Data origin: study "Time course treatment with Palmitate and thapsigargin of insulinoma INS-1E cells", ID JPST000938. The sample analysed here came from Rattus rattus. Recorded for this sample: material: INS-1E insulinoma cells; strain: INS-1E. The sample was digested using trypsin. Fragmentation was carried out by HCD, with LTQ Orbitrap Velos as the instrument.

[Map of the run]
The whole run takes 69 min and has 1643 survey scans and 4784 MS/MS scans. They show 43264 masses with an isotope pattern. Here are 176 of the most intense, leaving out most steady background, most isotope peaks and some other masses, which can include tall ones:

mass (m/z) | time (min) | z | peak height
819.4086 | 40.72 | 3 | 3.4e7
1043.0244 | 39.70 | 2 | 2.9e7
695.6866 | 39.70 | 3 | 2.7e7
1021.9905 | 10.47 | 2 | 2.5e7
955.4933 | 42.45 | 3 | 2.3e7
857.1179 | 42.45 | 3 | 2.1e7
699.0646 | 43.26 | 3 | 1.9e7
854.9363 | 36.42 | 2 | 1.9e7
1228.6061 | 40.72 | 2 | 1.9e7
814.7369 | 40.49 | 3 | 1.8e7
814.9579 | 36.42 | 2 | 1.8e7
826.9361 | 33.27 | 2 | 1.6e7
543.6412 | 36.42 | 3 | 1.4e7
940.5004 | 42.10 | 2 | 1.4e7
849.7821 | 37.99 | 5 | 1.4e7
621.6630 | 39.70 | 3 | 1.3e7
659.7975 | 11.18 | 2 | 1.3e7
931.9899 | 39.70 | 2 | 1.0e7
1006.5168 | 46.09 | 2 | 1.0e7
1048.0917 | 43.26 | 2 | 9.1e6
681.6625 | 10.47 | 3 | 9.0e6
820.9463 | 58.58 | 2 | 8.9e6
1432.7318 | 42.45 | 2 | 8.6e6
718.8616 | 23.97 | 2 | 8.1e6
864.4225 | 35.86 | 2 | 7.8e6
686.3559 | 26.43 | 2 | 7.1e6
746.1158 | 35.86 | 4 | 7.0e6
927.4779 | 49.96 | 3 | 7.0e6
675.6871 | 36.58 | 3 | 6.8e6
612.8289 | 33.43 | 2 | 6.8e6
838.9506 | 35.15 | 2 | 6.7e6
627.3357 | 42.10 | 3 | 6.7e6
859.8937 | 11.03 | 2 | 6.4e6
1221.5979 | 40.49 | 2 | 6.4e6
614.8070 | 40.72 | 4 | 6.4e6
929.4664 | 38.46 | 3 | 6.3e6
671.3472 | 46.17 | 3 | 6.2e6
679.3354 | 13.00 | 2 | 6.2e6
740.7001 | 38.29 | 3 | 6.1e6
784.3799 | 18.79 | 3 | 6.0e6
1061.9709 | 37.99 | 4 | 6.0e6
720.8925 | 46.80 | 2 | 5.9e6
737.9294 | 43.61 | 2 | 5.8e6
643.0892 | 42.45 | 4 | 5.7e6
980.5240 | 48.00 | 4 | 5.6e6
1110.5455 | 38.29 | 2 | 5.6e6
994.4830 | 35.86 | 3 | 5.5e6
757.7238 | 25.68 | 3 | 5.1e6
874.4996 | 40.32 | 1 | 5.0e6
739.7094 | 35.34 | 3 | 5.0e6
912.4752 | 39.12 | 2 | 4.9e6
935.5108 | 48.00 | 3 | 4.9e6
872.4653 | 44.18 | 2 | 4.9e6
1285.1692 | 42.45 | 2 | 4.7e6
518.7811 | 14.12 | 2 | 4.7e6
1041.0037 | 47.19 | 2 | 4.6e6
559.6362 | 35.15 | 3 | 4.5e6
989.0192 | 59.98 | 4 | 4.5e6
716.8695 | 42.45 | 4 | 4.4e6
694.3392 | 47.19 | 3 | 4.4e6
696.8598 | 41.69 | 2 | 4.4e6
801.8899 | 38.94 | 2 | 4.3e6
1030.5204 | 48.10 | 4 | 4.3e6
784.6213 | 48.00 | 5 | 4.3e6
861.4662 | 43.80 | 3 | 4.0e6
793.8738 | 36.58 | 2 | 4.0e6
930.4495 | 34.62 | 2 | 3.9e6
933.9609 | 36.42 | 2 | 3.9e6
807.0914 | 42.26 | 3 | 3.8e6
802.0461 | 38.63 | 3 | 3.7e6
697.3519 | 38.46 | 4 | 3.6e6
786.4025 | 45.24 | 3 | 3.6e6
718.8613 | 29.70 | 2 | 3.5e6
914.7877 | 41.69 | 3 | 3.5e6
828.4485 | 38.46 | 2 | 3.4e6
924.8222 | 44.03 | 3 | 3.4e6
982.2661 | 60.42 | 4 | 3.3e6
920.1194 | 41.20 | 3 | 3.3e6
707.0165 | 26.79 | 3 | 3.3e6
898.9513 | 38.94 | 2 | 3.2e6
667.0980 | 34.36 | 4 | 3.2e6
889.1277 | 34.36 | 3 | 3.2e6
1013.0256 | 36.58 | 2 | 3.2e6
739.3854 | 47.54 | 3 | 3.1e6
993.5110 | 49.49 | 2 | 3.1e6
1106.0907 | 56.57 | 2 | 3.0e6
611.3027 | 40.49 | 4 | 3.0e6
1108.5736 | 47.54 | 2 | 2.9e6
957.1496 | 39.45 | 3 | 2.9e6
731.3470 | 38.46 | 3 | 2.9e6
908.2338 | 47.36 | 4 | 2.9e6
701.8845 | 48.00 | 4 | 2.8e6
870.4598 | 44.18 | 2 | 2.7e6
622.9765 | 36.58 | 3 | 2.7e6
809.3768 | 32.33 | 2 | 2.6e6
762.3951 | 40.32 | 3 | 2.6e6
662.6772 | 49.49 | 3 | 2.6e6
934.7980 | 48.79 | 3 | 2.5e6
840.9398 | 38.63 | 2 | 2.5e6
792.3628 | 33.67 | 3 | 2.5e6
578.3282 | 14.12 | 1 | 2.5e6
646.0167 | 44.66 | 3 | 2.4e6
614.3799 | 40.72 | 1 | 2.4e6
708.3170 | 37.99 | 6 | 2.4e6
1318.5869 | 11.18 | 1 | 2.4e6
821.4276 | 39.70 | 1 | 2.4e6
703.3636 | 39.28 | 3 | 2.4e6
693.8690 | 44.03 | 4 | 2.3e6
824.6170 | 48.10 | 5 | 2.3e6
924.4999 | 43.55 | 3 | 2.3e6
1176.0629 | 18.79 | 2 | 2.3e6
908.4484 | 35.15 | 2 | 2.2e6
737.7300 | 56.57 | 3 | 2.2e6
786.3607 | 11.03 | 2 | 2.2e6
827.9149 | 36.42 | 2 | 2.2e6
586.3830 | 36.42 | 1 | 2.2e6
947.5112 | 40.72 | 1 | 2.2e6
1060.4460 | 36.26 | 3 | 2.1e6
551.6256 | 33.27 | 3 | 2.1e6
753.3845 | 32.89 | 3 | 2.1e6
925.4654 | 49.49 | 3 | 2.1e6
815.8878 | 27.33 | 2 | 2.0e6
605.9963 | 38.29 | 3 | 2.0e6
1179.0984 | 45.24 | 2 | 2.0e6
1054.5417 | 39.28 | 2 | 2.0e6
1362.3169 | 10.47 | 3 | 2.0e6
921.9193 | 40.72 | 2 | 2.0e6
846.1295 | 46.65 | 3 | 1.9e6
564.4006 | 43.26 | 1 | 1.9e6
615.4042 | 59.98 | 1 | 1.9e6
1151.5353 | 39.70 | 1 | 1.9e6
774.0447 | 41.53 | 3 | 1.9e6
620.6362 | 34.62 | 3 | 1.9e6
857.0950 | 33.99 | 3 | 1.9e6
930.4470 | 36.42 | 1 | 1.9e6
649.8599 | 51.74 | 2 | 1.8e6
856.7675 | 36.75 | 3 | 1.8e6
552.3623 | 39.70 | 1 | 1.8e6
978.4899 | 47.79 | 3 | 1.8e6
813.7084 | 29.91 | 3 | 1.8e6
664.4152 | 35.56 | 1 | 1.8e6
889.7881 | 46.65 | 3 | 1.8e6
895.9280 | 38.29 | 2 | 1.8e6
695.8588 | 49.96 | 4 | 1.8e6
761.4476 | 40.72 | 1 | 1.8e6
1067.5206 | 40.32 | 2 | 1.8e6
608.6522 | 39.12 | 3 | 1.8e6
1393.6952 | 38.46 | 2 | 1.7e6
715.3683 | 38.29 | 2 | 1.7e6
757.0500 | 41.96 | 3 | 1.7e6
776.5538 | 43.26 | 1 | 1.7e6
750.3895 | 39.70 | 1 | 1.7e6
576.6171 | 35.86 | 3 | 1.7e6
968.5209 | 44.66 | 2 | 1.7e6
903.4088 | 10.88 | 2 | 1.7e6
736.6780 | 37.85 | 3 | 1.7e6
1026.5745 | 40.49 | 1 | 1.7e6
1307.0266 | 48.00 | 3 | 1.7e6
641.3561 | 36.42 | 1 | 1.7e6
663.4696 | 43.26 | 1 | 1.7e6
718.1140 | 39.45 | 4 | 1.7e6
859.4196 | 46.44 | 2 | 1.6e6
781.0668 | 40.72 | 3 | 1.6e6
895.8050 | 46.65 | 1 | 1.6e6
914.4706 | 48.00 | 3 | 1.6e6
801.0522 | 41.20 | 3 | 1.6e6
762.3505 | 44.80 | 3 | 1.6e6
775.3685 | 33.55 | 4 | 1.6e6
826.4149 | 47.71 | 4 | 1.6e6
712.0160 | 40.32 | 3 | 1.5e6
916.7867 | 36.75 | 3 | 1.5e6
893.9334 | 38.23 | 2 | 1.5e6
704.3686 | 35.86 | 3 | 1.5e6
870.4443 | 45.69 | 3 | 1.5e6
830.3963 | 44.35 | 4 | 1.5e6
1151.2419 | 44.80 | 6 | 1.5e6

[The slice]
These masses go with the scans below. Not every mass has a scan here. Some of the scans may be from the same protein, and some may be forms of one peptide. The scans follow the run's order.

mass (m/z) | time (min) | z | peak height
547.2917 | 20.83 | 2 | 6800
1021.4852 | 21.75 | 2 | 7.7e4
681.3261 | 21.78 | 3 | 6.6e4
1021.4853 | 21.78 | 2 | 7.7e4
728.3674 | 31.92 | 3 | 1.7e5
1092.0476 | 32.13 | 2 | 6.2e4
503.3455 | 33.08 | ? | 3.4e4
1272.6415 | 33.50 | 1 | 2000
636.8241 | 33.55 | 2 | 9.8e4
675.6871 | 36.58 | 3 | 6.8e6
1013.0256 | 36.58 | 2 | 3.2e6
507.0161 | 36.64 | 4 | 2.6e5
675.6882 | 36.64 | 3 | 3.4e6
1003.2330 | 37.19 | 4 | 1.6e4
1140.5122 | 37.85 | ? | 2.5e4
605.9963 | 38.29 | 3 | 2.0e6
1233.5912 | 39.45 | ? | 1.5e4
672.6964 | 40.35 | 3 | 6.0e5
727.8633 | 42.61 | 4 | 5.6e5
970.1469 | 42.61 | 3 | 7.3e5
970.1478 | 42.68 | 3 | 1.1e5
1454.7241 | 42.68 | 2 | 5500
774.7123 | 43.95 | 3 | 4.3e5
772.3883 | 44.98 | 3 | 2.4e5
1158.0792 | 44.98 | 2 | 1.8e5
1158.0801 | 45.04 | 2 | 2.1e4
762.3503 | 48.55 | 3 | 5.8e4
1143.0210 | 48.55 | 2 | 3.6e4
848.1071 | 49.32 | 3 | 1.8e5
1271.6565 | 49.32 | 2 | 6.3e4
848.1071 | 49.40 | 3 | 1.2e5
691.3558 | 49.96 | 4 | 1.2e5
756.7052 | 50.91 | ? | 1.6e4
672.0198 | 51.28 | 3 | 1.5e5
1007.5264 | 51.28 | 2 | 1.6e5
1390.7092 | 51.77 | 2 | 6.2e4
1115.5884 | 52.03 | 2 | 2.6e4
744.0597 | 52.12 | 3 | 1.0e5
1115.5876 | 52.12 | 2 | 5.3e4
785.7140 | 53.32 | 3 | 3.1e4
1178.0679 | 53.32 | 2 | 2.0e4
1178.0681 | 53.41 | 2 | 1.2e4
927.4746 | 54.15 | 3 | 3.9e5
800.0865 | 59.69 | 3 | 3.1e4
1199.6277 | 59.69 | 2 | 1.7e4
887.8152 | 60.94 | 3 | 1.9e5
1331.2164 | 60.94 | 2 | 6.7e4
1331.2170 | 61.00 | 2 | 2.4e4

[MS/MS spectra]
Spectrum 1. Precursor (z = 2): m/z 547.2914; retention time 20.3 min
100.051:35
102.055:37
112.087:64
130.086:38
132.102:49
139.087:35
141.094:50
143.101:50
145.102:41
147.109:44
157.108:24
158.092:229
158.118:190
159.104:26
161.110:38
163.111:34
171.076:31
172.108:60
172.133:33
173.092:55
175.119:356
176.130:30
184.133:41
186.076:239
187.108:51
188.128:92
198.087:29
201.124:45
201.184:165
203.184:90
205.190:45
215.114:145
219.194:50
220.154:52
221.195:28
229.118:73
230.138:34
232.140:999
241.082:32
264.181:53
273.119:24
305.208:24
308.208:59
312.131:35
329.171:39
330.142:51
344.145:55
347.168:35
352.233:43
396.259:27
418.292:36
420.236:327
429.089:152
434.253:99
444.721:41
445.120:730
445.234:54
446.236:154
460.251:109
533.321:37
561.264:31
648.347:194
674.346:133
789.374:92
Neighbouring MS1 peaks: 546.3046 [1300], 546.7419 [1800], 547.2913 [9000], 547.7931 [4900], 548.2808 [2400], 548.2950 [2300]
Fragment matches: y2 232.140, y1 175.119, b1 420.236, y1-NH3 158.092, b3 648.347, y4 446.236, y2-NH3 215.114, y6 674.346, int(LD) 229.118, Imm-R-NH3 112.087, y3-NH3 330.142, int(LD-CO) 201.124, b2 533.321, y3 347.168, y5 561.264, cleaved tag 305.208, y1-H2O 157.108
Candidate: [iTRAQ8plex]-DLDVDGR, probability 0.95
Source protein: Phosphatidylcholine transfer protein (Pctp, P53809, Rattus norvegicus)

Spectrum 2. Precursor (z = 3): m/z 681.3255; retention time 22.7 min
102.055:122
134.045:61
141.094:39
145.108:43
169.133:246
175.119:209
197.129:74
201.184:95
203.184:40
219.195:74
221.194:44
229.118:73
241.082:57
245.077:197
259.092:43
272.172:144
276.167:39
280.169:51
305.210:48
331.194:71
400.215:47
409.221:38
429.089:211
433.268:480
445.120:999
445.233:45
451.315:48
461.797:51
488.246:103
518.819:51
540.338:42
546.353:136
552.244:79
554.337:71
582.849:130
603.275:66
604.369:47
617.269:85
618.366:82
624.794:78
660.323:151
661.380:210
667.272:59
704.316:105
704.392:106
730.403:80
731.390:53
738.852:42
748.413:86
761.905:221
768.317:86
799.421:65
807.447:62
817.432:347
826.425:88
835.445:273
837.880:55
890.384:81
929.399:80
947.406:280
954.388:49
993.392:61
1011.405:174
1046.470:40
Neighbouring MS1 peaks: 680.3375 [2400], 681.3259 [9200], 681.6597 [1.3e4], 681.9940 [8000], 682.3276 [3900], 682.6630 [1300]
Fragment matches: b1 433.268, b5-H2O 817.432, y9-CH4SO 947.406, b5 835.445, b3 661.380, y1 175.119, y9 1011.405, b2 546.353, Imm-E 102.055, y6-CH4SO 704.316, y4-CH4SO 488.246, b4 748.413, y6 768.317, y8-CH4SO 890.384, b4-H2O 730.403, y4 552.244, y5-CH4SO 603.275, a5 807.447, y9-H2O 993.392, y5 667.272, b4-NH3 731.390, y8 954.388, cleaved tag 305.210, y10-CH4SO 1046.470, y2 276.167
Candidate: [iTRAQ8plex]-QIDSSPVGGETDEM[Oxidation]TR, probability 0.99
Source protein: Protein transport protein sec16 (Sec16a, A0A8I5ZTA3, Rattus norvegicus)

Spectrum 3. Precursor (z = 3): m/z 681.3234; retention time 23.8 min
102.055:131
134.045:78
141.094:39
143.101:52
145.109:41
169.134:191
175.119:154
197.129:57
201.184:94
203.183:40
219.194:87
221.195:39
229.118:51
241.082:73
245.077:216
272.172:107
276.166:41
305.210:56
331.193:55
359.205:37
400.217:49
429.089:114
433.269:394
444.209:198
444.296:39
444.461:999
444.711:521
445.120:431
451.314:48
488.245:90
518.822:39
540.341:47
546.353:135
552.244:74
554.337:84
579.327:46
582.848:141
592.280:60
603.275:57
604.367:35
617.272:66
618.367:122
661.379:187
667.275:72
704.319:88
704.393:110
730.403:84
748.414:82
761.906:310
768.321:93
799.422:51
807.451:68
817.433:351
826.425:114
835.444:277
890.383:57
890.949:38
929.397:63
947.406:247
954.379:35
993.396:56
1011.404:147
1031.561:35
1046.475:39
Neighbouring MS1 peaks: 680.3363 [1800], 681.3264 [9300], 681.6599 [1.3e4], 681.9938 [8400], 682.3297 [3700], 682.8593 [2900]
Same precursor as scan 2. The peaks in common include scan 2's b5, y1, y2, y4, y5, y6, y8 and y9.
Fragment matches: b1 433.269, b5-H2O 817.433, b5 835.444, y9-CH4SO 947.406, b3 661.379, y1 175.119, y9 1011.404, b2 546.353, Imm-E 102.055, y6 768.321, y4-CH4SO 488.245, y6-CH4SO 704.319, b4-H2O 730.403, b4 748.414, y4 552.244, y5 667.275, a5 807.451, y8-CH4SO 890.383, y5-CH4SO 603.275, y9-H2O 993.396, cleaved tag 305.210, y2 276.166, y10-CH4SO 1046.475, y3-CH4SO 359.205, b7 1031.561, y8 954.379
Candidate: [iTRAQ8plex]-QIDSSPVGGETDEM[Oxidation]TR, probability 0.99
Source protein: Protein transport protein sec16 (Sec16a, A0A8I5ZTA3, Rattus norvegicus)

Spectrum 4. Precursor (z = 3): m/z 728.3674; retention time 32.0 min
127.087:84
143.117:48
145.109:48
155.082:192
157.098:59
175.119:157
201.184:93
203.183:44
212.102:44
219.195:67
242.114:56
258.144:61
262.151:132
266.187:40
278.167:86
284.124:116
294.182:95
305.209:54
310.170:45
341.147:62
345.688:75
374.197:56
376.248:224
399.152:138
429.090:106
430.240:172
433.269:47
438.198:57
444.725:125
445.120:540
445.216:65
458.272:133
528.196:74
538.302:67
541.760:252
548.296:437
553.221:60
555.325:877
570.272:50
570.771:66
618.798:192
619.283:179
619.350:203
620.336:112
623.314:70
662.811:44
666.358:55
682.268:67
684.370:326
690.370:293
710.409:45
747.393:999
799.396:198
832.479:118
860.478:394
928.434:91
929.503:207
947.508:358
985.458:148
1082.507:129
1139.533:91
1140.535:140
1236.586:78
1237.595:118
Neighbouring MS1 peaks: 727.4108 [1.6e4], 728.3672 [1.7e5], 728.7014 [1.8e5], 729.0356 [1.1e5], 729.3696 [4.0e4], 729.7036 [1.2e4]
Fragment matches: b6 747.393, y5 555.325, b3 548.296, b7 860.478, b8 947.508, y6 684.370, b5 690.370, y10²⁺ 541.760, b1 376.248, b8-H2O 929.503, y7 799.396, int(PG) 155.082, y12²⁺ 618.798, y1 175.119, y9 985.458, int(PGED) 399.152, y4 458.272, y2 262.151, y10 1082.507, a7 832.479, y12+i 1237.595, int(PGE) 284.124, int(PPV) 294.182, y8 928.434, y11 1139.533, y5²⁺ 278.167, int(PG-CO) 127.087, y12 1236.586, int(PGEDE) 528.196, y5-NH3 538.302, y11²⁺+i 570.771, int(GPGE) 341.147, int(GIS) 258.144, int(PGPGED) 553.221, int(PGPGE) 438.198, int(SPG) 242.114, y6-H2O 666.358, cleaved tag 305.209, y11²⁺ 570.272, b2 433.269, int(GPG) 212.102
Candidate: [iTRAQ8plex]-AGDAAGISPGPGEDEPPVSR, probability 0.99
Source protein: Low-density lipoprotein receptor-related protein 11 (Lrp11, F1M753, Rattus norvegicus)

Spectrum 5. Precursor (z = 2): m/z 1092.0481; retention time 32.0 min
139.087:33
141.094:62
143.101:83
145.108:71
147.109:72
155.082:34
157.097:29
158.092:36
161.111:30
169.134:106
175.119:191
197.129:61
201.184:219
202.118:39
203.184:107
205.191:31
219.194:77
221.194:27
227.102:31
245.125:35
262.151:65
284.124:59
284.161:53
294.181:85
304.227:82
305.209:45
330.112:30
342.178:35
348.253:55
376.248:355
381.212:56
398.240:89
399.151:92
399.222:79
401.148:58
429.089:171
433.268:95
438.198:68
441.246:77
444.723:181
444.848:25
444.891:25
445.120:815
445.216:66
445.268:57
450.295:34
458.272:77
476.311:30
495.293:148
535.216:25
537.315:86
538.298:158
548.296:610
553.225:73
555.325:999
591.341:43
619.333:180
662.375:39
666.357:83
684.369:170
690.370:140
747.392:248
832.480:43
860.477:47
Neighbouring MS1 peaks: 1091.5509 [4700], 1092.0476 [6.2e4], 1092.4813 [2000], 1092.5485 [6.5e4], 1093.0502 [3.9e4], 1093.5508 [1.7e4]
The same neutral mass as scan 4, in a different charge state and at about the same time. The peaks in common include scan 4's b5, b6, b7, y1, y2, y4, y5 and y6.
Fragment matches: y5 555.325, b3 548.296, b1 376.248, b6 747.392, y1 175.119, b4 619.333, y6 684.369, y5-NH3 538.298, b5 690.370, int(PV-CO) 169.134, b2 433.268, int(PGED) 399.151, y5-H2O 537.315, int(PPV) 294.181, y6-H2O 666.357, y4-NH3 441.246, y4 458.272, int(PGPGED) 553.225, int(PGPGE) 438.198, y2 262.151, int(PV) 197.129, int(PGE) 284.124, int(PPVS) 381.212, a1 348.253, int(PVS) 284.161, b7 860.477, cleaved tag 305.209, a4 591.341, a7 832.480, a5 662.375, y1-NH3 158.092, y2-NH3 245.125, int(PG) 155.082, int(EP) 227.102
Candidate: [iTRAQ8plex]-AGDAAGISPGPGEDEPPVSR, probability 0.99
Source protein: Low-density lipoprotein receptor-related protein 11 (Lrp11, F1M753, Rattus norvegicus)

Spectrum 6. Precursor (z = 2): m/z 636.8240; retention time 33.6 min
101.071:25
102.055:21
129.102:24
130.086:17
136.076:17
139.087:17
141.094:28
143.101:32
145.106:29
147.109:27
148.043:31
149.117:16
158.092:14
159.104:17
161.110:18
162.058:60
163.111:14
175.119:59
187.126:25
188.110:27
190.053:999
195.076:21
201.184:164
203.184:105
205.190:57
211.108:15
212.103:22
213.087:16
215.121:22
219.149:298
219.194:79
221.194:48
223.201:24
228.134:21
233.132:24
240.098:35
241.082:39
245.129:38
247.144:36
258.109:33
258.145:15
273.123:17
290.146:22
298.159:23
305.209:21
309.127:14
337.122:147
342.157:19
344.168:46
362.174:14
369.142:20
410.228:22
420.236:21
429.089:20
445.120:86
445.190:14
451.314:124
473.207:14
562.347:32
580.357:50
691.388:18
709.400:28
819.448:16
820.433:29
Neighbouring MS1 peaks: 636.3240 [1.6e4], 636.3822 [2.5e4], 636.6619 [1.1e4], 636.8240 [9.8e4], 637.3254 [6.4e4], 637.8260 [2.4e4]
Fragment matches: b1 190.053, int(FV-CO) 219.149, b2 337.122, y1 451.314, a1 162.058, y2 580.357, int(FV) 247.144, int(QE-H2O) 240.098, int(QE) 258.109, y2-H2O 562.347, y4-NH3 820.433, y3 709.400, Imm-Q 101.071, y4-H2O²⁺ 410.228, Imm-E 102.055, cleaved tag 305.209, int(VQ) 228.134, y3-H2O 691.388, b2-CH4SO 273.123, y4-H2O 819.448, a2 309.127
Candidate: [Acetyl]-M[Oxidation]FVQEEK[iTRAQ8plex], probability 0.99
Source protein: Ubiquitin-associated domain-containing protein 1 (Ubac1, Q5XIR9, Rattus norvegicus)

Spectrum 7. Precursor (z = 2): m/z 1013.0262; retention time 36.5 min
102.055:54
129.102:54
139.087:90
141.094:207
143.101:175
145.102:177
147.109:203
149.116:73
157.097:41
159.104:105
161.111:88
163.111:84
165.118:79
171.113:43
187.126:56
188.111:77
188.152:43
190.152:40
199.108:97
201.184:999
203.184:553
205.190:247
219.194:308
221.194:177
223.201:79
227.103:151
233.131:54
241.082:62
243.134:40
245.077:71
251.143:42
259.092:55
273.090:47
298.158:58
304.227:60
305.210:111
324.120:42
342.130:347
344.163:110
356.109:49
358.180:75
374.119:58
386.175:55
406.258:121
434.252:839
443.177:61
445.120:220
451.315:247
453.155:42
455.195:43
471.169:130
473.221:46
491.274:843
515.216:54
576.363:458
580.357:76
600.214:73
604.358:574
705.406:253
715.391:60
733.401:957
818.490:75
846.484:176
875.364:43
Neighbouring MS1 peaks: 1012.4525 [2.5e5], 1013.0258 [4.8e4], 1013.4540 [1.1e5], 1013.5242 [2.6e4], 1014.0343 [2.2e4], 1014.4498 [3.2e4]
Fragment matches: b4 733.401, b2 491.274, b1 434.252, b3 604.358, a3 576.363, int(PED) 342.130, a4 705.406, y1 451.315, b5 846.484, int(PEDE) 471.169, a1 406.258, cleaved tag 305.210, y2 580.357, a5 818.490, int(PEDEE) 600.214, b4-H2O 715.391, int(EDE) 374.119, Imm-E 102.055, int(EDE-H2O) 356.109, int(PED-H2O) 324.120
Candidate: [iTRAQ8plex]-EGLELPEDEEEK[iTRAQ8plex], probability 0.99
Source protein: Heat shock protein HSP 90-beta (Hsp90ab1, P34058, Rattus norvegicus) (or a close relative)

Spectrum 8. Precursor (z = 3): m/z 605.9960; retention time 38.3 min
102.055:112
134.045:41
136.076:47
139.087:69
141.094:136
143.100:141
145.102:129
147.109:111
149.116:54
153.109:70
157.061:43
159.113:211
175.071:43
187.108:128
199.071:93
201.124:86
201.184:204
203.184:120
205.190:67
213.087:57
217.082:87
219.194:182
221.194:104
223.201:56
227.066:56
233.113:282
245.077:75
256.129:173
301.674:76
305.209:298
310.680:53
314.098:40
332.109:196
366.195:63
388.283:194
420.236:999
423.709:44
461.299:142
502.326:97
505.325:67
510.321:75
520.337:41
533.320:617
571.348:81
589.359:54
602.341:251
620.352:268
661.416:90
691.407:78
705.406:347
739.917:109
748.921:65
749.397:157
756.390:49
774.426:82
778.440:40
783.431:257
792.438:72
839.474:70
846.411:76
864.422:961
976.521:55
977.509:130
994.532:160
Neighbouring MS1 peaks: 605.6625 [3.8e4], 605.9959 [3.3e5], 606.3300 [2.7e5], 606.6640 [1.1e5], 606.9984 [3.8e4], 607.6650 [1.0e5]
Fragment matches: b1 420.236, b5 864.422, b2 533.320, b7²⁺ 705.406, cleaved tag 305.209, y2 233.113, b3 620.352, b9-H2O²⁺ 783.431, b3-H2O 602.341, int(SV-CO) 159.113, int(SED) 332.109, b4 749.397, b6 977.509, int(SV) 187.108, Imm-E 102.055, b8-H2O²⁺ 739.917, int(K[iTRAQ8plex]S-H2O) 502.326, int(SE-H2O) 199.071, int(DLK[iTRAQ8plex]) 661.416, int(SE) 217.082, int(IS) 201.124, b5-H2O 846.411, int(ED) 245.077, b9²⁺ 792.438, y5 839.474, a2 505.325, b8²⁺ 748.921, int(ED-H2O) 227.066, int(SS-H2O) 157.061, int(SS) 175.071, int(K[iTRAQ8plex]S) 520.337, y1 134.045, int(SED-H2O) 314.098
Candidate: [iTRAQ8plex]-DISEDLK[iTRAQ8plex]SSVD, probability 0.99
Source protein: Transmembrane protein 245 (Tmem245, D3ZXD8, Rattus norvegicus)

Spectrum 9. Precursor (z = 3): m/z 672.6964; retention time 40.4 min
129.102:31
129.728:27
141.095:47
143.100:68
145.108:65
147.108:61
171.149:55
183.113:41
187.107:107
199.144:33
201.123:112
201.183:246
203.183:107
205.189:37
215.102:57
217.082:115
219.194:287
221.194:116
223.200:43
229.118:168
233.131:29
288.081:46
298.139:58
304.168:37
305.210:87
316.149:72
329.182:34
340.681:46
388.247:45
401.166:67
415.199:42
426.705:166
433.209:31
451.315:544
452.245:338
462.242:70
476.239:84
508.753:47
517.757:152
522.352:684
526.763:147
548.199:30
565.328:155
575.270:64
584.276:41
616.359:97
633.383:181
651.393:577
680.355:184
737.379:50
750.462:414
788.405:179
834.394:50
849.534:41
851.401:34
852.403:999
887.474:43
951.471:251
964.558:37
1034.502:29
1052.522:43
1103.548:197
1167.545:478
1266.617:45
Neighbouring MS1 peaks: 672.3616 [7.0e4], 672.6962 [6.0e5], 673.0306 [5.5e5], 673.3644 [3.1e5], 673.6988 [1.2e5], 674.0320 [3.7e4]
Fragment matches: b5 852.403, y2 522.352, y3 651.393, y1 451.315, b8 1167.545, y4 750.462, b1 452.245, b6 951.471, b8-CH4SO 1103.548, b3 680.355, y3-H2O 633.383, b5-CH4SO 788.405, int(LD) 229.118, b2 565.328, int(TD) 217.082, int(VT) 201.123, int(DV-CO) 187.107, b3-CH4SO 616.359, cleaved tag 305.210, int(DVT) 316.149, int(LDGD) 401.166, int(DVT-H2O) 298.139, int(DV) 215.102, int(VV-CO) 171.149, b4 737.379, b5-H2O 834.394, int(DGD) 288.081, b9 1266.617, b7 1052.522, b6-CH4SO 887.474, int(VT-H2O) 183.113, y5 849.534, y6 964.558, int(VV) 199.144, b7-H2O 1034.502
Candidate: [iTRAQ8plex]-M[Oxidation]LDGDVTDVVEAK[iTRAQ8plex], probability 0.99
Source protein: Proprotein convertase subtilisin/kexin type 6 (Pcsk6, Q63415, Rattus norvegicus)

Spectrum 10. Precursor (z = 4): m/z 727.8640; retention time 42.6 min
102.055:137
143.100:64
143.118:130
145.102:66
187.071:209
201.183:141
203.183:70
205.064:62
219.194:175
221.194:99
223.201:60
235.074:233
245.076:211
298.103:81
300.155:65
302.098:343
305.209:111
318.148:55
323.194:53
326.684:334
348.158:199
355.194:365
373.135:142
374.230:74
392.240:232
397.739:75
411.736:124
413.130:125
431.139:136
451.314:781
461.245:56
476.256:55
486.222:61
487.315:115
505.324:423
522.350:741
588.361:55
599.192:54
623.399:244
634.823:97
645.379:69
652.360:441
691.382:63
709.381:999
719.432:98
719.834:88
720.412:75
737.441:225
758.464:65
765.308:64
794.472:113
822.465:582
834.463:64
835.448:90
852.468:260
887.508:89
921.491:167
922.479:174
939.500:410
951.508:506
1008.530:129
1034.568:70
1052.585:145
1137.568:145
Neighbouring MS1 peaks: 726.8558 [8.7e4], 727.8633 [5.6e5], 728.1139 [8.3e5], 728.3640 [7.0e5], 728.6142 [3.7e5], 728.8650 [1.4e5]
Fragment matches: b4 709.381, y1 451.314, y2 522.350, b5 822.465, b6 951.508, b3 652.360, b2 505.324, y6 939.500, int(GED) 302.098, y5 852.468, y3 623.399, int(SM[Oxidation]) 235.074, b1 392.240, y4 737.441, int(ED) 245.076, int(EG) 187.071, int(ISM[Oxidation]) 348.158, y6-NH3 922.479, y6-H2O 921.491, y7 1052.585, b8 1137.568, int(DEGA) 373.135, Imm-E 102.055, int(EGED) 431.139, b7 1008.530, b2-H2O 487.315, a5 794.472, cleaved tag 305.209, y4-H2O 719.432, y9-H2O²⁺ 634.823, y5-NH3 835.448, b6-CH4SO 887.508, y4-NH3 720.412, y7-H2O 1034.568, b4-CH4SO 645.379, int(GLE) 300.155, b5-CH4SO 758.464, y5-H2O 834.463, int(M[Oxidation]G) 205.064, y6-H2O²⁺ 461.245, int(IM[Oxidation]G) 318.148, b3-CH4SO 588.361
Candidate: [iTRAQ8plex]-SIM[Oxidation]GLEGEDEGAISM[Oxidation]LSDNTAK[iTRAQ8plex], probability 0.99
Source protein: Sec1 family domain-containing protein 1 (Scfd1, Q62991, Rattus norvegicus)

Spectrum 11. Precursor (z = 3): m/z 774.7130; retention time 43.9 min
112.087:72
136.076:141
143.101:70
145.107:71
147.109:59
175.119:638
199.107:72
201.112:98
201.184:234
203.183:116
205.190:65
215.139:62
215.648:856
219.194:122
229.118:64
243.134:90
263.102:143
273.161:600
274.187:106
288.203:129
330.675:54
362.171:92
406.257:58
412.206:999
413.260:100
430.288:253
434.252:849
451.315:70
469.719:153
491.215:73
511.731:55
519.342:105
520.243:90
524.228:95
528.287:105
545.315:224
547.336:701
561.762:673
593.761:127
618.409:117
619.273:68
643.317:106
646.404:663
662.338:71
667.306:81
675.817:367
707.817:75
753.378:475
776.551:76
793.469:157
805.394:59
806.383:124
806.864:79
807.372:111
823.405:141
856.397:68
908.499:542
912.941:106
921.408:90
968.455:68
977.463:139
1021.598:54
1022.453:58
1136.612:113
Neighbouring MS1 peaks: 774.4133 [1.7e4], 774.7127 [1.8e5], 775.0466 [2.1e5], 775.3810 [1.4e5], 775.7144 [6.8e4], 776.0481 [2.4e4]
Fragment matches: y6²⁺ 412.206, y3²⁺ 215.648, b1 434.252, b2 547.336, y9-CH4SO²⁺ 561.762, b3 646.404, y1 175.119, y4²⁺ 273.161, b5 908.499, parent-CH4SO³⁺ 753.378, y11-CH4SO²⁺ 675.817, y3 430.288, y4 545.315, b4 793.469, y7²⁺ 469.719, int(FD) 263.102, y6 823.405, Imm-Y 136.076, y9²⁺ 593.761, y6-NH3 806.383, a3 618.409, b7 1136.612, y5-NH3 643.317, a2 519.342, y4-NH3 528.287, y3-NH3 413.260, int(VFD) 362.171, y8²⁺ 520.243, y7-NH3 921.408, y11²⁺ 707.817, int(FDID) 491.215, Imm-R-NH3 112.087, int(DI) 229.118, y6-H2O 805.394, y8-NH3 1022.453, a1 406.257, y8-NH3²⁺ 511.731, y5²⁺ 330.675
Candidate: [iTRAQ8plex]-ELVFDIDM[Oxidation]TDYDDVRR, probability 0.99
Source protein: DNA primase (Prim1, A0A8I6AML7, Rattus norvegicus)

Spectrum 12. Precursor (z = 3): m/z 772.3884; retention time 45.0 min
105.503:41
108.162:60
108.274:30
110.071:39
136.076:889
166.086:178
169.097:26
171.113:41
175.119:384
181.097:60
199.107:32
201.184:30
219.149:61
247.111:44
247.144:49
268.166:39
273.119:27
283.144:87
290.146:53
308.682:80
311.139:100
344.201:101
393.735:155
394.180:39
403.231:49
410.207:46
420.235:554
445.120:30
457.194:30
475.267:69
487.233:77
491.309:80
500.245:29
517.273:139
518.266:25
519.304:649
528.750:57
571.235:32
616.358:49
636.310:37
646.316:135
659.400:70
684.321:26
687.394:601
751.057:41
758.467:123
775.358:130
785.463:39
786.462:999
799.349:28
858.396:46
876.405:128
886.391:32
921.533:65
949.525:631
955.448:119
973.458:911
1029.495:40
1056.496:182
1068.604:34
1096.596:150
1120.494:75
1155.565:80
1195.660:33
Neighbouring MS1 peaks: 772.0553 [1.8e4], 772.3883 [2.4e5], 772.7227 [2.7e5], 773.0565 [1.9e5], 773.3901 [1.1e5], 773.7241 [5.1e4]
Fragment matches: b5 786.462, y8 973.458, Imm-Y 136.076, b2 519.304, b6 949.525, b4 687.394, b1 420.235, y1 175.119, y9-CH4SO 1056.496, b7 1096.596, y4 517.273, y5 646.316, y6 775.358, y7 876.405, a5 758.467, y8-H2O 955.448, int(YF) 311.139, int(YF-CO) 283.144, a2 491.309, y10-CH4SO 1155.565, y8²⁺ 487.233, y9 1120.494, a4 659.400, a6 921.533, int(FV-CO) 219.149, int(PT-H2O) 181.097, y2 290.146, y3 403.231, b3 616.358, int(FV) 247.144, int(VYF) 410.207, y7-H2O 858.396, int(VM[Oxidation]) 247.111, parent-CH4SO³⁺ 751.057, int(AV) 171.113, int(VPA) 268.166, int(FVM[Oxidation]) 394.180, a7 1068.604, b8 1195.660, int(PT) 199.107, int(PTEEN) 571.235, int(PTEE) 457.194, y4-NH3 500.245, y2-NH3 273.119, int(PA) 169.097, int(PTEENI) 684.321
Candidate: [iTRAQ8plex]-DVPAVYFVM[Oxidation]PTEENIDR, probability 0.99
Source protein: Sec1 family domain-containing protein 1 (Scfd1, Q62991, Rattus norvegicus)

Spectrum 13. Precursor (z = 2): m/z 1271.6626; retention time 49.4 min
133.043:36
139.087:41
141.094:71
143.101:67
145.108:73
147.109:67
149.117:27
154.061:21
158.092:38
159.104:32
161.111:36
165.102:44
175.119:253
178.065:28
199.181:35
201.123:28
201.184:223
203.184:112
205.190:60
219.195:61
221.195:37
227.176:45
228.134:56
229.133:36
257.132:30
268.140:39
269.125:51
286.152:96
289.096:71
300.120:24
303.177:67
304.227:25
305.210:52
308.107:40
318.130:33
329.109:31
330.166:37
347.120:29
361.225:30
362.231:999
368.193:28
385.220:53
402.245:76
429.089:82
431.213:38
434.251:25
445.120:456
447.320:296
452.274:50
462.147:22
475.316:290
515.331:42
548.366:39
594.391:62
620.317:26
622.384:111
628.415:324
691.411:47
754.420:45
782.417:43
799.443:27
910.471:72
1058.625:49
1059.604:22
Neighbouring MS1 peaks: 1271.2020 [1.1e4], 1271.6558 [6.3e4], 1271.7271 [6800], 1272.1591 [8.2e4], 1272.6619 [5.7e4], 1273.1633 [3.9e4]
Fragment matches: b1 362.231, y5 628.415, a2 447.320, b2 475.316, y1 175.119, b3 622.384, y2-NH3 286.152, y3 402.245, b5 910.471, int(C[Carbamidomethyl]Q) 289.096, y2 303.177, a3 594.391, int(VQ) 228.134, y3-NH3 385.220, cleaved tag 305.210, y9 1058.625, int(LI) 227.176, a4 754.420, b4 782.417, y4 515.331, int(FC[Carbamidomethyl]) 308.107, y1-NH3 158.092, int(DLTT) 431.213, int(DLT) 330.166, Imm-C(cam) 133.043, int(LI-CO) 199.181, int(TTD) 318.130, int(DSGS) 347.120, int(TTD-H2O) 300.120
Candidate: [iTRAQ8plex]-GIFC[Carbamidomethyl]QIDSGSDLTTDLIVQR, probability 0.99
Source protein: Ethanolamine-phosphate cytidylyltransferase (Pcyt2, O88637, Rattus norvegicus)

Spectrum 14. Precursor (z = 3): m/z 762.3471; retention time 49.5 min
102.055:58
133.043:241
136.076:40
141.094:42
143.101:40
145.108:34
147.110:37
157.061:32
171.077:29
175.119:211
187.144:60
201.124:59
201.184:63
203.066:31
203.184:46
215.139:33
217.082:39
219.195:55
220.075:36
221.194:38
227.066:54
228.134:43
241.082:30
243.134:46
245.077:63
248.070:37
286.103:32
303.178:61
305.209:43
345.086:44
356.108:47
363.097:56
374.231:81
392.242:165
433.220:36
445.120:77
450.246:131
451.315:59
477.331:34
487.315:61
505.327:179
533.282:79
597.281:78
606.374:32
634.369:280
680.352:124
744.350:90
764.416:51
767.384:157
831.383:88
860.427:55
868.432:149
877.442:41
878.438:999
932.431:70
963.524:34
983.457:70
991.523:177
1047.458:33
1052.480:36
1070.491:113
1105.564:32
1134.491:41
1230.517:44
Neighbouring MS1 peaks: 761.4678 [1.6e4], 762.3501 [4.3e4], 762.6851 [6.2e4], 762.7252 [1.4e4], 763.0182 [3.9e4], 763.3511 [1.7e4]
Fragment matches: b5 878.438, b3 634.369, Imm-C(cam) 133.043, y1 175.119, b2 505.327, b6 991.523, b1 392.242, y6-CH4SO 767.384, y7-CH4SO 868.432, y3 450.246, y5-CH4SO 680.352, y9-CH4SO 1070.491, y5 744.350, y6 831.383, y4-CH4SO 533.282, y4 597.281, y8-CH4SO 983.457, y7 932.431, int(ED) 245.077, y2 303.178, b2-H2O 487.315, Imm-E 102.055, int(C[Carbamidomethyl]SD) 363.097, b5-H2O 860.427, int(ED-H2O) 227.066, int(LE) 243.134, int(C[Carbamidomethyl]SD-H2O) 345.086, y10-CH4SO 1230.517, cleaved tag 305.209, y9 1134.491, int(DT) 217.082, int(C[Carbamidomethyl]S) 248.070, int(C[Carbamidomethyl]S-CO) 220.075, y3-NH3 433.220, a2 477.331, a6 963.524, y8 1047.458, int(LE-CO) 215.139, a3 606.374, int(SD) 203.066
Candidate: [iTRAQ8plex]-SLEEDIC[Carbamidomethyl]SDTSFM[Oxidation]FQR, probability 0.99
Source protein: Annexin A4 (Anxa4, P55260, Rattus norvegicus)

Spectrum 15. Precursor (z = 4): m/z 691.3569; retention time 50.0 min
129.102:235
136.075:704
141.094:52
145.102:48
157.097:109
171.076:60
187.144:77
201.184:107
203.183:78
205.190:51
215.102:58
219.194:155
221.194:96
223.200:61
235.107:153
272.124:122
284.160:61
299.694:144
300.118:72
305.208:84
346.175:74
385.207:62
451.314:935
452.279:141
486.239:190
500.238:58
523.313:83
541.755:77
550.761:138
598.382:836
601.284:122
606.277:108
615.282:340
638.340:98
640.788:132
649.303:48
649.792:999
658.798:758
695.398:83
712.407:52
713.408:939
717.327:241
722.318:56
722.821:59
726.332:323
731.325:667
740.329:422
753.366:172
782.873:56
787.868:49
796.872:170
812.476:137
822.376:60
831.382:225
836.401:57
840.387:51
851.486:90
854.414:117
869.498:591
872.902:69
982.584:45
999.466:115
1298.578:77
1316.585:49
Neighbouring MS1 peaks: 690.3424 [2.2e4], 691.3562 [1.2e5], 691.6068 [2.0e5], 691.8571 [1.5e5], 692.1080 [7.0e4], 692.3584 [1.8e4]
Fragment matches: none
Candidate: no peptide assigned

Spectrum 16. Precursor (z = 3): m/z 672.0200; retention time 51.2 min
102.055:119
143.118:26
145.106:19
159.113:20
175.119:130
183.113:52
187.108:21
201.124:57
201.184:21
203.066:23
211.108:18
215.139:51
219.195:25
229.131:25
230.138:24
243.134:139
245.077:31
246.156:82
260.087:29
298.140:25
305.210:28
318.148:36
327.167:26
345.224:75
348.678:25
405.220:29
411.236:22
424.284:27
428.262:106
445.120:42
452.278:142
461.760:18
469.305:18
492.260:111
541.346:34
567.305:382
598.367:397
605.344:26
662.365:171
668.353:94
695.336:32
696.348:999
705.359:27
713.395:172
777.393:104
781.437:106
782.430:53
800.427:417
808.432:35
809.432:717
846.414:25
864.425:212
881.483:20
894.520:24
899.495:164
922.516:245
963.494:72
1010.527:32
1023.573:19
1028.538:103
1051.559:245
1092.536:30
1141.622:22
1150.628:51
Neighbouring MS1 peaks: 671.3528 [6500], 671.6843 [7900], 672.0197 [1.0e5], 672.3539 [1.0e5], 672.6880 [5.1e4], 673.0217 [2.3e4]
Fragment matches: b3 696.348, b4 809.432, y8-CH4SO 800.427, y6-CH4SO 598.367, b2 567.305, b6 1051.559, b5 922.516, y8 864.425, y7-CH4SO 713.395, y6 662.365, y9-CH4SO 899.495, b1 452.278, int(EI) 243.134, y1 175.119, Imm-E 102.055, y4 492.260, y4-CH4SO 428.262, a4 781.437, y7 777.393, y10-CH4SO 1028.538, a3 668.353, y2 246.156, y3 345.224, y9 963.494, a4+i 782.430, int(EI-CO) 215.139, b7 1150.628, int(GIM[Oxidation]) 318.148, y5-CH4SO 541.346, int(DE) 245.077, y10 1092.536, int(SDG) 260.087, cleaved tag 305.210, a1 424.284, y5 605.344, y2-NH3 229.131, y8-H2O 846.414, a5 894.520, int(SD) 203.066, y11-CH4SO 1141.622, int(VS) 187.108, int(VS-CO) 159.113, a6 1023.573
Candidate: [iTRAQ8plex]-FDEILEVSDGIM[Oxidation]VAR, probability 0.99
Source protein: Pyruvate kinase PKLR (Pklr, P12928, Rattus norvegicus)

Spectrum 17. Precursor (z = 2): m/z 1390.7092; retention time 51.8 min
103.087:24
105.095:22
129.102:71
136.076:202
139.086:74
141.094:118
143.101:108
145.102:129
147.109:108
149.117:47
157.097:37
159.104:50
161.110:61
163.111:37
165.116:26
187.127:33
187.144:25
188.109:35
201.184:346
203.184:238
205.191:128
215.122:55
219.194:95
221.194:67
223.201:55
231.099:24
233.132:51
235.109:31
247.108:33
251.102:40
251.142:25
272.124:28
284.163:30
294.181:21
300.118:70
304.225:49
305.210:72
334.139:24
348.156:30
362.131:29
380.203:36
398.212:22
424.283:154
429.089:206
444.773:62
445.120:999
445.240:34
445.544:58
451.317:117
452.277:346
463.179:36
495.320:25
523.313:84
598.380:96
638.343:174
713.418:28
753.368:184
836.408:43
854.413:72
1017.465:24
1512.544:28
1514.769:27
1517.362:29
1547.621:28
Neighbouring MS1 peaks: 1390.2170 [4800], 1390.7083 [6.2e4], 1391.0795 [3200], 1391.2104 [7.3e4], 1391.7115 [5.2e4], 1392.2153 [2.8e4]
Fragment matches: b1 452.277, Imm-Y 136.076, b4 753.368, b3 638.343, a1 424.283, y1 451.317, y2 598.380, b2 523.313, b5 854.413, cleaved tag 305.210, b5-H2O 836.408, y3 713.418, int(GVD) 272.124, a2 495.320, b6 1017.465
Candidate: [iTRAQ8plex]-FADDTYTESYISTIGVDFK[iTRAQ8plex], probability 0.99
Source protein: Ras-related protein Rab-1A (Rab1A, Q6NYB7, Rattus norvegicus) (or a close relative)

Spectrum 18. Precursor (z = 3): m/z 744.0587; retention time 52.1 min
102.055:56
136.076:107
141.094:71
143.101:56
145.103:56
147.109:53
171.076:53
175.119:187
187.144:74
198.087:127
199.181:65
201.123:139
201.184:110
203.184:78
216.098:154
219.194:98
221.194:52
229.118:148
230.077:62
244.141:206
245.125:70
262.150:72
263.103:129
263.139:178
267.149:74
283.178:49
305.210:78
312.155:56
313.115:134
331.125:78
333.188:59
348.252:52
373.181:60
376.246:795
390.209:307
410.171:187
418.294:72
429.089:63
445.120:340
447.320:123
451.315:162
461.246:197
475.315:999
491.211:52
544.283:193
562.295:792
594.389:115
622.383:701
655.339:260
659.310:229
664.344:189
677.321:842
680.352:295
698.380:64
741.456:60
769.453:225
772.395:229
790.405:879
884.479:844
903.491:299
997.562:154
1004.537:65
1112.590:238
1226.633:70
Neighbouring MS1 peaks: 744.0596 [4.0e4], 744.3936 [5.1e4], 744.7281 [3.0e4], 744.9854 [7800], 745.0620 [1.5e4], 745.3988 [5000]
Fragment matches: b2 475.315, y8 790.405, b5 884.479, y7 677.321, b1 376.246, y6 562.295, b3 622.383, y4 390.209, y9 903.491, b7 1112.590, y7-H2O 659.310, y8-H2O 772.395, b4 769.453, y2-H2O 244.141, y5 461.246, y6-H2O 544.283, y1 175.119, int(FFD) 410.171, b6 997.562, int(NT) 216.098, int(DL) 229.118, int(DL-CO) 201.123, int(DNT-H2O) 313.115, int(FD) 263.103, int(NT-H2O) 198.087, a2 447.320, a3 594.389, cleaved tag 305.210, int(DNT) 331.125, y2 262.150, y2-NH3 245.125, b8 1226.633, y10 1004.537, int(DN) 230.077, a4 741.456, y4-NH3 373.181, y3 333.188, int(FDLD) 491.211, a1 348.252
Candidate: [iTRAQ8plex]-AVFFDLDNTLIDTAGASR, probability 0.99
Source protein: N-acylneuraminate-9-phosphatase (Nanp, Q5M969, Rattus norvegicus)

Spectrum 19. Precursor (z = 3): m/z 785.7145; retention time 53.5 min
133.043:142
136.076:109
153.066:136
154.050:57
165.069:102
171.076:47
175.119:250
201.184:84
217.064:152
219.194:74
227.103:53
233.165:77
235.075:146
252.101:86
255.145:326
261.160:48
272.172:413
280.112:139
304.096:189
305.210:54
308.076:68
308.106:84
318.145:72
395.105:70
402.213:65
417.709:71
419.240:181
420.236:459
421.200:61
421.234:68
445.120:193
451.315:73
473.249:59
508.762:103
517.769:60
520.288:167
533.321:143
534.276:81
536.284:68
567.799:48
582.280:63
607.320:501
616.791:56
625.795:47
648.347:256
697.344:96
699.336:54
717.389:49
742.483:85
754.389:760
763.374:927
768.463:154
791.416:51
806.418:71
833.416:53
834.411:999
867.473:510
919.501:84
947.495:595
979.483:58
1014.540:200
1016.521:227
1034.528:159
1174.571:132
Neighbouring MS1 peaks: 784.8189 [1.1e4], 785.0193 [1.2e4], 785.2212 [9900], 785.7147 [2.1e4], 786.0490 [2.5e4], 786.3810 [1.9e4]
Fragment matches: b5 834.411, b4 763.374, y6 754.389, b6 947.495, y7 867.473, y5 607.320, b1 420.236, y2 272.172, y2-NH3 255.145, b3 648.347, y1 175.119, b7-H2O 1016.521, y8 1014.540, y3 419.240, y4 520.288, b7 1034.528, int(SM[Oxidation]-H2O) 217.064, int(SM[Oxidation]) 235.075, b2 533.321, Imm-C(cam) 133.043, int(C[Carbamidomethyl]F-CO) 280.112, y9 1174.571, int(C[Carbamidomethyl]F) 308.106, a6 919.501, int(FL-CO) 233.165, a5 806.418, int(SM[Oxidation]C[Carbamidomethyl]) 395.105, b1+i 421.234, int(M[Oxidation]C[Carbamidomethyl]) 308.076, y3-NH3 402.213, cleaved tag 305.210, int(FL) 261.160
Candidate: [iTRAQ8plex]-DLDDALSM[Oxidation]C[Carbamidomethyl]FLFSTFPR, probability 0.99
Source protein: Pescadillo homolog (Pes1, Q3B8N8, Rattus norvegicus)

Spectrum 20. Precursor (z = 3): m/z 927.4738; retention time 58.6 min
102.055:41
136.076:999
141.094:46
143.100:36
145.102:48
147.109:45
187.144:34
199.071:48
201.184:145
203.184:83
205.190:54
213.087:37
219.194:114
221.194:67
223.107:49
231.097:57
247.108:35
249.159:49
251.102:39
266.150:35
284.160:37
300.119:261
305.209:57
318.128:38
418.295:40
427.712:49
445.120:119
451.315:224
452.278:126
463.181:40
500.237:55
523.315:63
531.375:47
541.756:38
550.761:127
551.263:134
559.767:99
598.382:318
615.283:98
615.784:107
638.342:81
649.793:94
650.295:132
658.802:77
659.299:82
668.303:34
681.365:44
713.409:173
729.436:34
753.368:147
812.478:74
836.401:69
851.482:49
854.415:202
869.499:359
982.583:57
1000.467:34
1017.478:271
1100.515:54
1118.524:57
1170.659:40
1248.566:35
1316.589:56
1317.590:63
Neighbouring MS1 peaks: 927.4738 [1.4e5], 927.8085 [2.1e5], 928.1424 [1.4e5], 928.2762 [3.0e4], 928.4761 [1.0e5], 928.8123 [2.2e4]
Same neutral mass as scan 17, in a different charge state, but 7 min later. Recurring here: that scan's b2, b3, b4, b5, b6, y1, y2 and y3.
Fragment matches: Imm-Y 136.076, y5 869.499, y2 598.382, b6 1017.478, int(TES-H2O) 300.119, y1 451.315, b5 854.415, y3 713.409, b4 753.368, b1 452.278, b3 638.342, y4 812.478, b5-H2O 836.401, b2 523.315, b9-H2O+i 1317.590, int(TE) 231.097, cleaved tag 305.209, y6 982.583, b7 1118.524, b9-H2O 1316.589, b7-H2O 1100.515, int(SY-CO) 223.107, y5-H2O 851.482, Imm-E 102.055, y8 1170.659, int(SY) 251.102, int(TES) 318.128, int(TE-H2O) 213.087
Candidate: [iTRAQ8plex]-FADDTYTESYISTIGVDFK[iTRAQ8plex], probability 0.99
Source protein: Ras-related protein Rab-1A (Rab1A, Q6NYB7, Rattus norvegicus) (or a close relative)

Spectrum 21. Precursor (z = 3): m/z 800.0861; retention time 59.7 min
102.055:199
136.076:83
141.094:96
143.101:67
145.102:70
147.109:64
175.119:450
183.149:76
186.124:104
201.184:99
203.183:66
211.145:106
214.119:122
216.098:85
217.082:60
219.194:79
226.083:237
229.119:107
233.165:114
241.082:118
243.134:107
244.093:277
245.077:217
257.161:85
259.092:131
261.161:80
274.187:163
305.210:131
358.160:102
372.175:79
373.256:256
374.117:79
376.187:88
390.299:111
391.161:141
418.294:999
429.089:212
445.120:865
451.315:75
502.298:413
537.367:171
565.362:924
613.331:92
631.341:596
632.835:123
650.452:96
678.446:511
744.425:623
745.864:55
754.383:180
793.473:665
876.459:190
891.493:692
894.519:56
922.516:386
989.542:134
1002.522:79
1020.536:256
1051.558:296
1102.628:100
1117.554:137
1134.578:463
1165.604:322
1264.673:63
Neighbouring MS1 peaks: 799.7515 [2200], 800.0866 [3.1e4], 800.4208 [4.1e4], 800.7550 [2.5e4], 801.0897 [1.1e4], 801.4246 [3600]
Fragment matches: b1 418.294, b2 565.362, y7 891.493, b4 793.473, y6 744.425, y5 631.341, b3 678.446, y9 1134.578, y1 175.119, y4 502.298, b5 922.516, b7 1165.604, b6 1051.558, int(EN) 244.093, y8 1020.536, y3 373.256, int(EN-H2O) 226.083, int(DE) 245.077, Imm-E 102.055, a2 537.367, y2 274.187, int(NEF) 391.161, y9-NH3 1117.554, cleaved tag 305.210, int(EE) 259.092, int(NV) 214.119, int(EE-H2O) 241.082, int(FI-CO) 233.165, a1 390.299, int(ID) 229.119, int(LE) 243.134, int(NV-CO) 186.124, int(IDE) 358.160, a3 650.452, y5-H2O 613.331, int(FID) 376.187, y2-NH3 257.161, int(EN-CO) 216.098, int(FI) 261.161, int(LEE) 372.175, int(DEE) 374.117, y8-H2O 1002.522, b8 1264.673, int(DE-CO) 217.082, a5 894.519
Candidate: [iTRAQ8plex]-LFIDEENVNEFLEEVVR, probability 0.99
Source protein: Protein kintoun (Dnaaf2, Q5FVL7, Rattus norvegicus)

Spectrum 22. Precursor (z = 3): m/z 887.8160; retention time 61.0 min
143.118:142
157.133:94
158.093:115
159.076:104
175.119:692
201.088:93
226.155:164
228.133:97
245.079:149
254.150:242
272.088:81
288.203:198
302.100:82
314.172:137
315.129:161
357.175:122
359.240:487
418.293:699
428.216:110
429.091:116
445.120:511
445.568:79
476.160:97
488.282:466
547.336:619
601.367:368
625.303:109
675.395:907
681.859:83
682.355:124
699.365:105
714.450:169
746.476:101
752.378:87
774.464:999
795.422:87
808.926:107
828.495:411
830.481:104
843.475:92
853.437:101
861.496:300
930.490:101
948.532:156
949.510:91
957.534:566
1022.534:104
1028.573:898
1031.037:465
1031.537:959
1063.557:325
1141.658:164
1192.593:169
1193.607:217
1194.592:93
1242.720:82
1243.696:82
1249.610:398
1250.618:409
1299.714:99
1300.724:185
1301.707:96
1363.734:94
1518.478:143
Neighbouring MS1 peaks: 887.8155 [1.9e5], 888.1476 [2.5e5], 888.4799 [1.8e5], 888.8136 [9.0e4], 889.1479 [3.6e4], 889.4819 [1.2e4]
Fragment matches: b4 774.464, b3 675.395, y9 1028.573, b1 418.293, y1 175.119, b2 547.336, y8 957.534, y3 359.240, y4 488.282, y7 828.495, b9+i 1250.618, b9 1249.610, y5 601.367, b7 1063.557, b5 861.496, b8+i 1193.607, y2 288.203, b8 1192.593, y6 714.450, y10 1141.658, int(AEN) 315.129, b6 948.532, int(DE) 245.079, int(LAE) 314.172, int(EQV) 357.175, y1-NH3 158.093, int(LAEN) 428.216, int(GT) 159.076, a4 746.476, y12 1299.714, int(QV) 228.133, int(AE) 201.088, b8+2i 1194.592, int(DEG) 302.100, y11 1242.720
Candidate: [iTRAQ8plex]-LEQVSSDEGIGTLAENLLEALR, probability 0.99
Source protein: E3 ubiquitin-protein ligase UBR4 (Ubr4, Q2TL32, Rattus norvegicus)

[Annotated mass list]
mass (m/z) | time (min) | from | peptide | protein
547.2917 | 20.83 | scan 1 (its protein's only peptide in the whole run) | [iTRAQ8plex]-DLDVDGR | Pctp (rests on one peptide)
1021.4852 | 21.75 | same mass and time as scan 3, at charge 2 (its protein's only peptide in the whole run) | [iTRAQ8plex]-QIDSSPVGGETDEM[Oxidation]TR | Sec16a (rests on one peptide)
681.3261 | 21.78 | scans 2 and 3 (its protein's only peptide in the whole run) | [iTRAQ8plex]-QIDSSPVGGETDEM[Oxidation]TR | Sec16a (rests on one peptide)
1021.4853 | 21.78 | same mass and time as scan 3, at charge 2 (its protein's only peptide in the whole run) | [iTRAQ8plex]-QIDSSPVGGETDEM[Oxidation]TR | Sec16a (rests on one peptide)
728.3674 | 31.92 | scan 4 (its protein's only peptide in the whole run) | [iTRAQ8plex]-AGDAAGISPGPGEDEPPVSR | Lrp11 (rests on one peptide)
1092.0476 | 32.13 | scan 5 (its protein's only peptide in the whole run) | [iTRAQ8plex]-AGDAAGISPGPGEDEPPVSR | Lrp11 (rests on one peptide)
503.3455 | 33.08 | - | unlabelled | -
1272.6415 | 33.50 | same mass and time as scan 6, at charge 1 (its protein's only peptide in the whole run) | [Acetyl]-M[Oxidation]FVQEEK[iTRAQ8plex] | Ubac1 (rests on one peptide)
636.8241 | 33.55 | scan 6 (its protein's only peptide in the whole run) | [Acetyl]-M[Oxidation]FVQEEK[iTRAQ8plex] | Ubac1 (rests on one peptide)
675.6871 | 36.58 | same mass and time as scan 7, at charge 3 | [iTRAQ8plex]-EGLELPEDEEEK[iTRAQ8plex] | Hsp90ab1 (or a close relative)
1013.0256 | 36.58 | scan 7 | [iTRAQ8plex]-EGLELPEDEEEK[iTRAQ8plex] | Hsp90ab1 (or a close relative)
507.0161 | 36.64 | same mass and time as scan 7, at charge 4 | [iTRAQ8plex]-EGLELPEDEEEK[iTRAQ8plex] | Hsp90ab1 (or a close relative)
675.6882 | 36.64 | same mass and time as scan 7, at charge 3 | [iTRAQ8plex]-EGLELPEDEEEK[iTRAQ8plex] | Hsp90ab1 (or a close relative)
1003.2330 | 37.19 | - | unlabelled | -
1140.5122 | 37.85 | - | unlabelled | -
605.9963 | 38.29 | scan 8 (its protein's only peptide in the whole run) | [iTRAQ8plex]-DISEDLK[iTRAQ8plex]SSVD | Tmem245 (rests on one peptide)
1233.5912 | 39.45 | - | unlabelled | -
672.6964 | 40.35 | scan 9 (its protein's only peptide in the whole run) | [iTRAQ8plex]-M[Oxidation]LDGDVTDVVEAK[iTRAQ8plex] | Pcsk6 (rests on one peptide)
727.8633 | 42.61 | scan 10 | [iTRAQ8plex]-SIM[Oxidation]GLEGEDEGAISM[Oxidation]LSDNTAK[iTRAQ8plex] | Scfd1
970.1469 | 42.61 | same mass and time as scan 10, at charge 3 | [iTRAQ8plex]-SIM[Oxidation]GLEGEDEGAISM[Oxidation]LSDNTAK[iTRAQ8plex] | Scfd1
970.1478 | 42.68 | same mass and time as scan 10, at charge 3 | [iTRAQ8plex]-SIM[Oxidation]GLEGEDEGAISM[Oxidation]LSDNTAK[iTRAQ8plex] | Scfd1
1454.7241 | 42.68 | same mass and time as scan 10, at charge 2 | [iTRAQ8plex]-SIM[Oxidation]GLEGEDEGAISM[Oxidation]LSDNTAK[iTRAQ8plex] | Scfd1
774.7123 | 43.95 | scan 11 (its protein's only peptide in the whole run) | [iTRAQ8plex]-ELVFDIDM[Oxidation]TDYDDVRR | Prim1 (rests on one peptide)
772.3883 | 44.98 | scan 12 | [iTRAQ8plex]-DVPAVYFVM[Oxidation]PTEENIDR | Scfd1
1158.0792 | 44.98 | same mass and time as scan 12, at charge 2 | [iTRAQ8plex]-DVPAVYFVM[Oxidation]PTEENIDR | Scfd1
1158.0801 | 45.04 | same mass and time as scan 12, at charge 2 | [iTRAQ8plex]-DVPAVYFVM[Oxidation]PTEENIDR | Scfd1
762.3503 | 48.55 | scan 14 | [iTRAQ8plex]-SLEEDIC[Carbamidomethyl]SDTSFM[Oxidation]FQR | Anxa4
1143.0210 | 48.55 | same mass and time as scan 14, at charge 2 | [iTRAQ8plex]-SLEEDIC[Carbamidomethyl]SDTSFM[Oxidation]FQR | Anxa4
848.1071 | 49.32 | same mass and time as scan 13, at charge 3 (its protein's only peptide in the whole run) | [iTRAQ8plex]-GIFC[Carbamidomethyl]QIDSGSDLTTDLIVQR | Pcyt2 (rests on one peptide)
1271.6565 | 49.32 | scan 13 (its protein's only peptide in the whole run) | [iTRAQ8plex]-GIFC[Carbamidomethyl]QIDSGSDLTTDLIVQR | Pcyt2 (rests on one peptide)
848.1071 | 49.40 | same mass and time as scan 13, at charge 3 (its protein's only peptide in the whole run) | [iTRAQ8plex]-GIFC[Carbamidomethyl]QIDSGSDLTTDLIVQR | Pcyt2 (rests on one peptide)
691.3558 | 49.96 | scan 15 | unlabelled | -
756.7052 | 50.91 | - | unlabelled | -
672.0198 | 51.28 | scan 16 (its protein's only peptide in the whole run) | [iTRAQ8plex]-FDEILEVSDGIM[Oxidation]VAR | Pklr (rests on one peptide)
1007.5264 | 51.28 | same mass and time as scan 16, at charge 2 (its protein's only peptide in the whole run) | [iTRAQ8plex]-FDEILEVSDGIM[Oxidation]VAR | Pklr (rests on one peptide)
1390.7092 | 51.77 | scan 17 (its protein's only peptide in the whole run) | [iTRAQ8plex]-FADDTYTESYISTIGVDFK[iTRAQ8plex] | Rab1A (or a close relative) (rests on one peptide)
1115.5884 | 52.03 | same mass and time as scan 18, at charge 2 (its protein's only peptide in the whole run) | [iTRAQ8plex]-AVFFDLDNTLIDTAGASR | Nanp (rests on one peptide)
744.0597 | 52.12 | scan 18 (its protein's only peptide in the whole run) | [iTRAQ8plex]-AVFFDLDNTLIDTAGASR | Nanp (rests on one peptide)
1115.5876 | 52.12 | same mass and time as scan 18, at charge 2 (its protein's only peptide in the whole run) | [iTRAQ8plex]-AVFFDLDNTLIDTAGASR | Nanp (rests on one peptide)
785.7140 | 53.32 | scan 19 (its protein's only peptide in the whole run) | [iTRAQ8plex]-DLDDALSM[Oxidation]C[Carbamidomethyl]FLFSTFPR | Pes1 (rests on one peptide)
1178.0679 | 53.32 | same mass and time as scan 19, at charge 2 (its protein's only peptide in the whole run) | [iTRAQ8plex]-DLDDALSM[Oxidation]C[Carbamidomethyl]FLFSTFPR | Pes1 (rests on one peptide)
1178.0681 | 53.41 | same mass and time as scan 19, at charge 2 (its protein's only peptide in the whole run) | [iTRAQ8plex]-DLDDALSM[Oxidation]C[Carbamidomethyl]FLFSTFPR | Pes1 (rests on one peptide)
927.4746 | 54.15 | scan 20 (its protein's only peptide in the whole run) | [iTRAQ8plex]-FADDTYTESYISTIGVDFK[iTRAQ8plex] | Rab1A (or a close relative) (rests on one peptide)
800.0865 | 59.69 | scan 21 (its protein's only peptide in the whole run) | [iTRAQ8plex]-LFIDEENVNEFLEEVVR | Dnaaf2 (rests on one peptide)
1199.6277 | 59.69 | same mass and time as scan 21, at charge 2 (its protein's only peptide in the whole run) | [iTRAQ8plex]-LFIDEENVNEFLEEVVR | Dnaaf2 (rests on one peptide)
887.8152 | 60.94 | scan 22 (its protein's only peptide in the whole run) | [iTRAQ8plex]-LEQVSSDEGIGTLAENLLEALR | Ubr4 (rests on one peptide)
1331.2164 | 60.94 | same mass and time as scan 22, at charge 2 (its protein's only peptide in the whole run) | [iTRAQ8plex]-LEQVSSDEGIGTLAENLLEALR | Ubr4 (rests on one peptide)
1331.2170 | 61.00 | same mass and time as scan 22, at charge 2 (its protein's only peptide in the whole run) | [iTRAQ8plex]-LEQVSSDEGIGTLAENLLEALR | Ubr4 (rests on one peptide)

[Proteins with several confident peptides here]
- Scans 10 and 12: 2 peptides of Sec1 family domain-containing protein 1 (Scfd1, Q62991, Rattus norvegicus). These scans cover residues 80-96 and 355-376 of its 637 residues.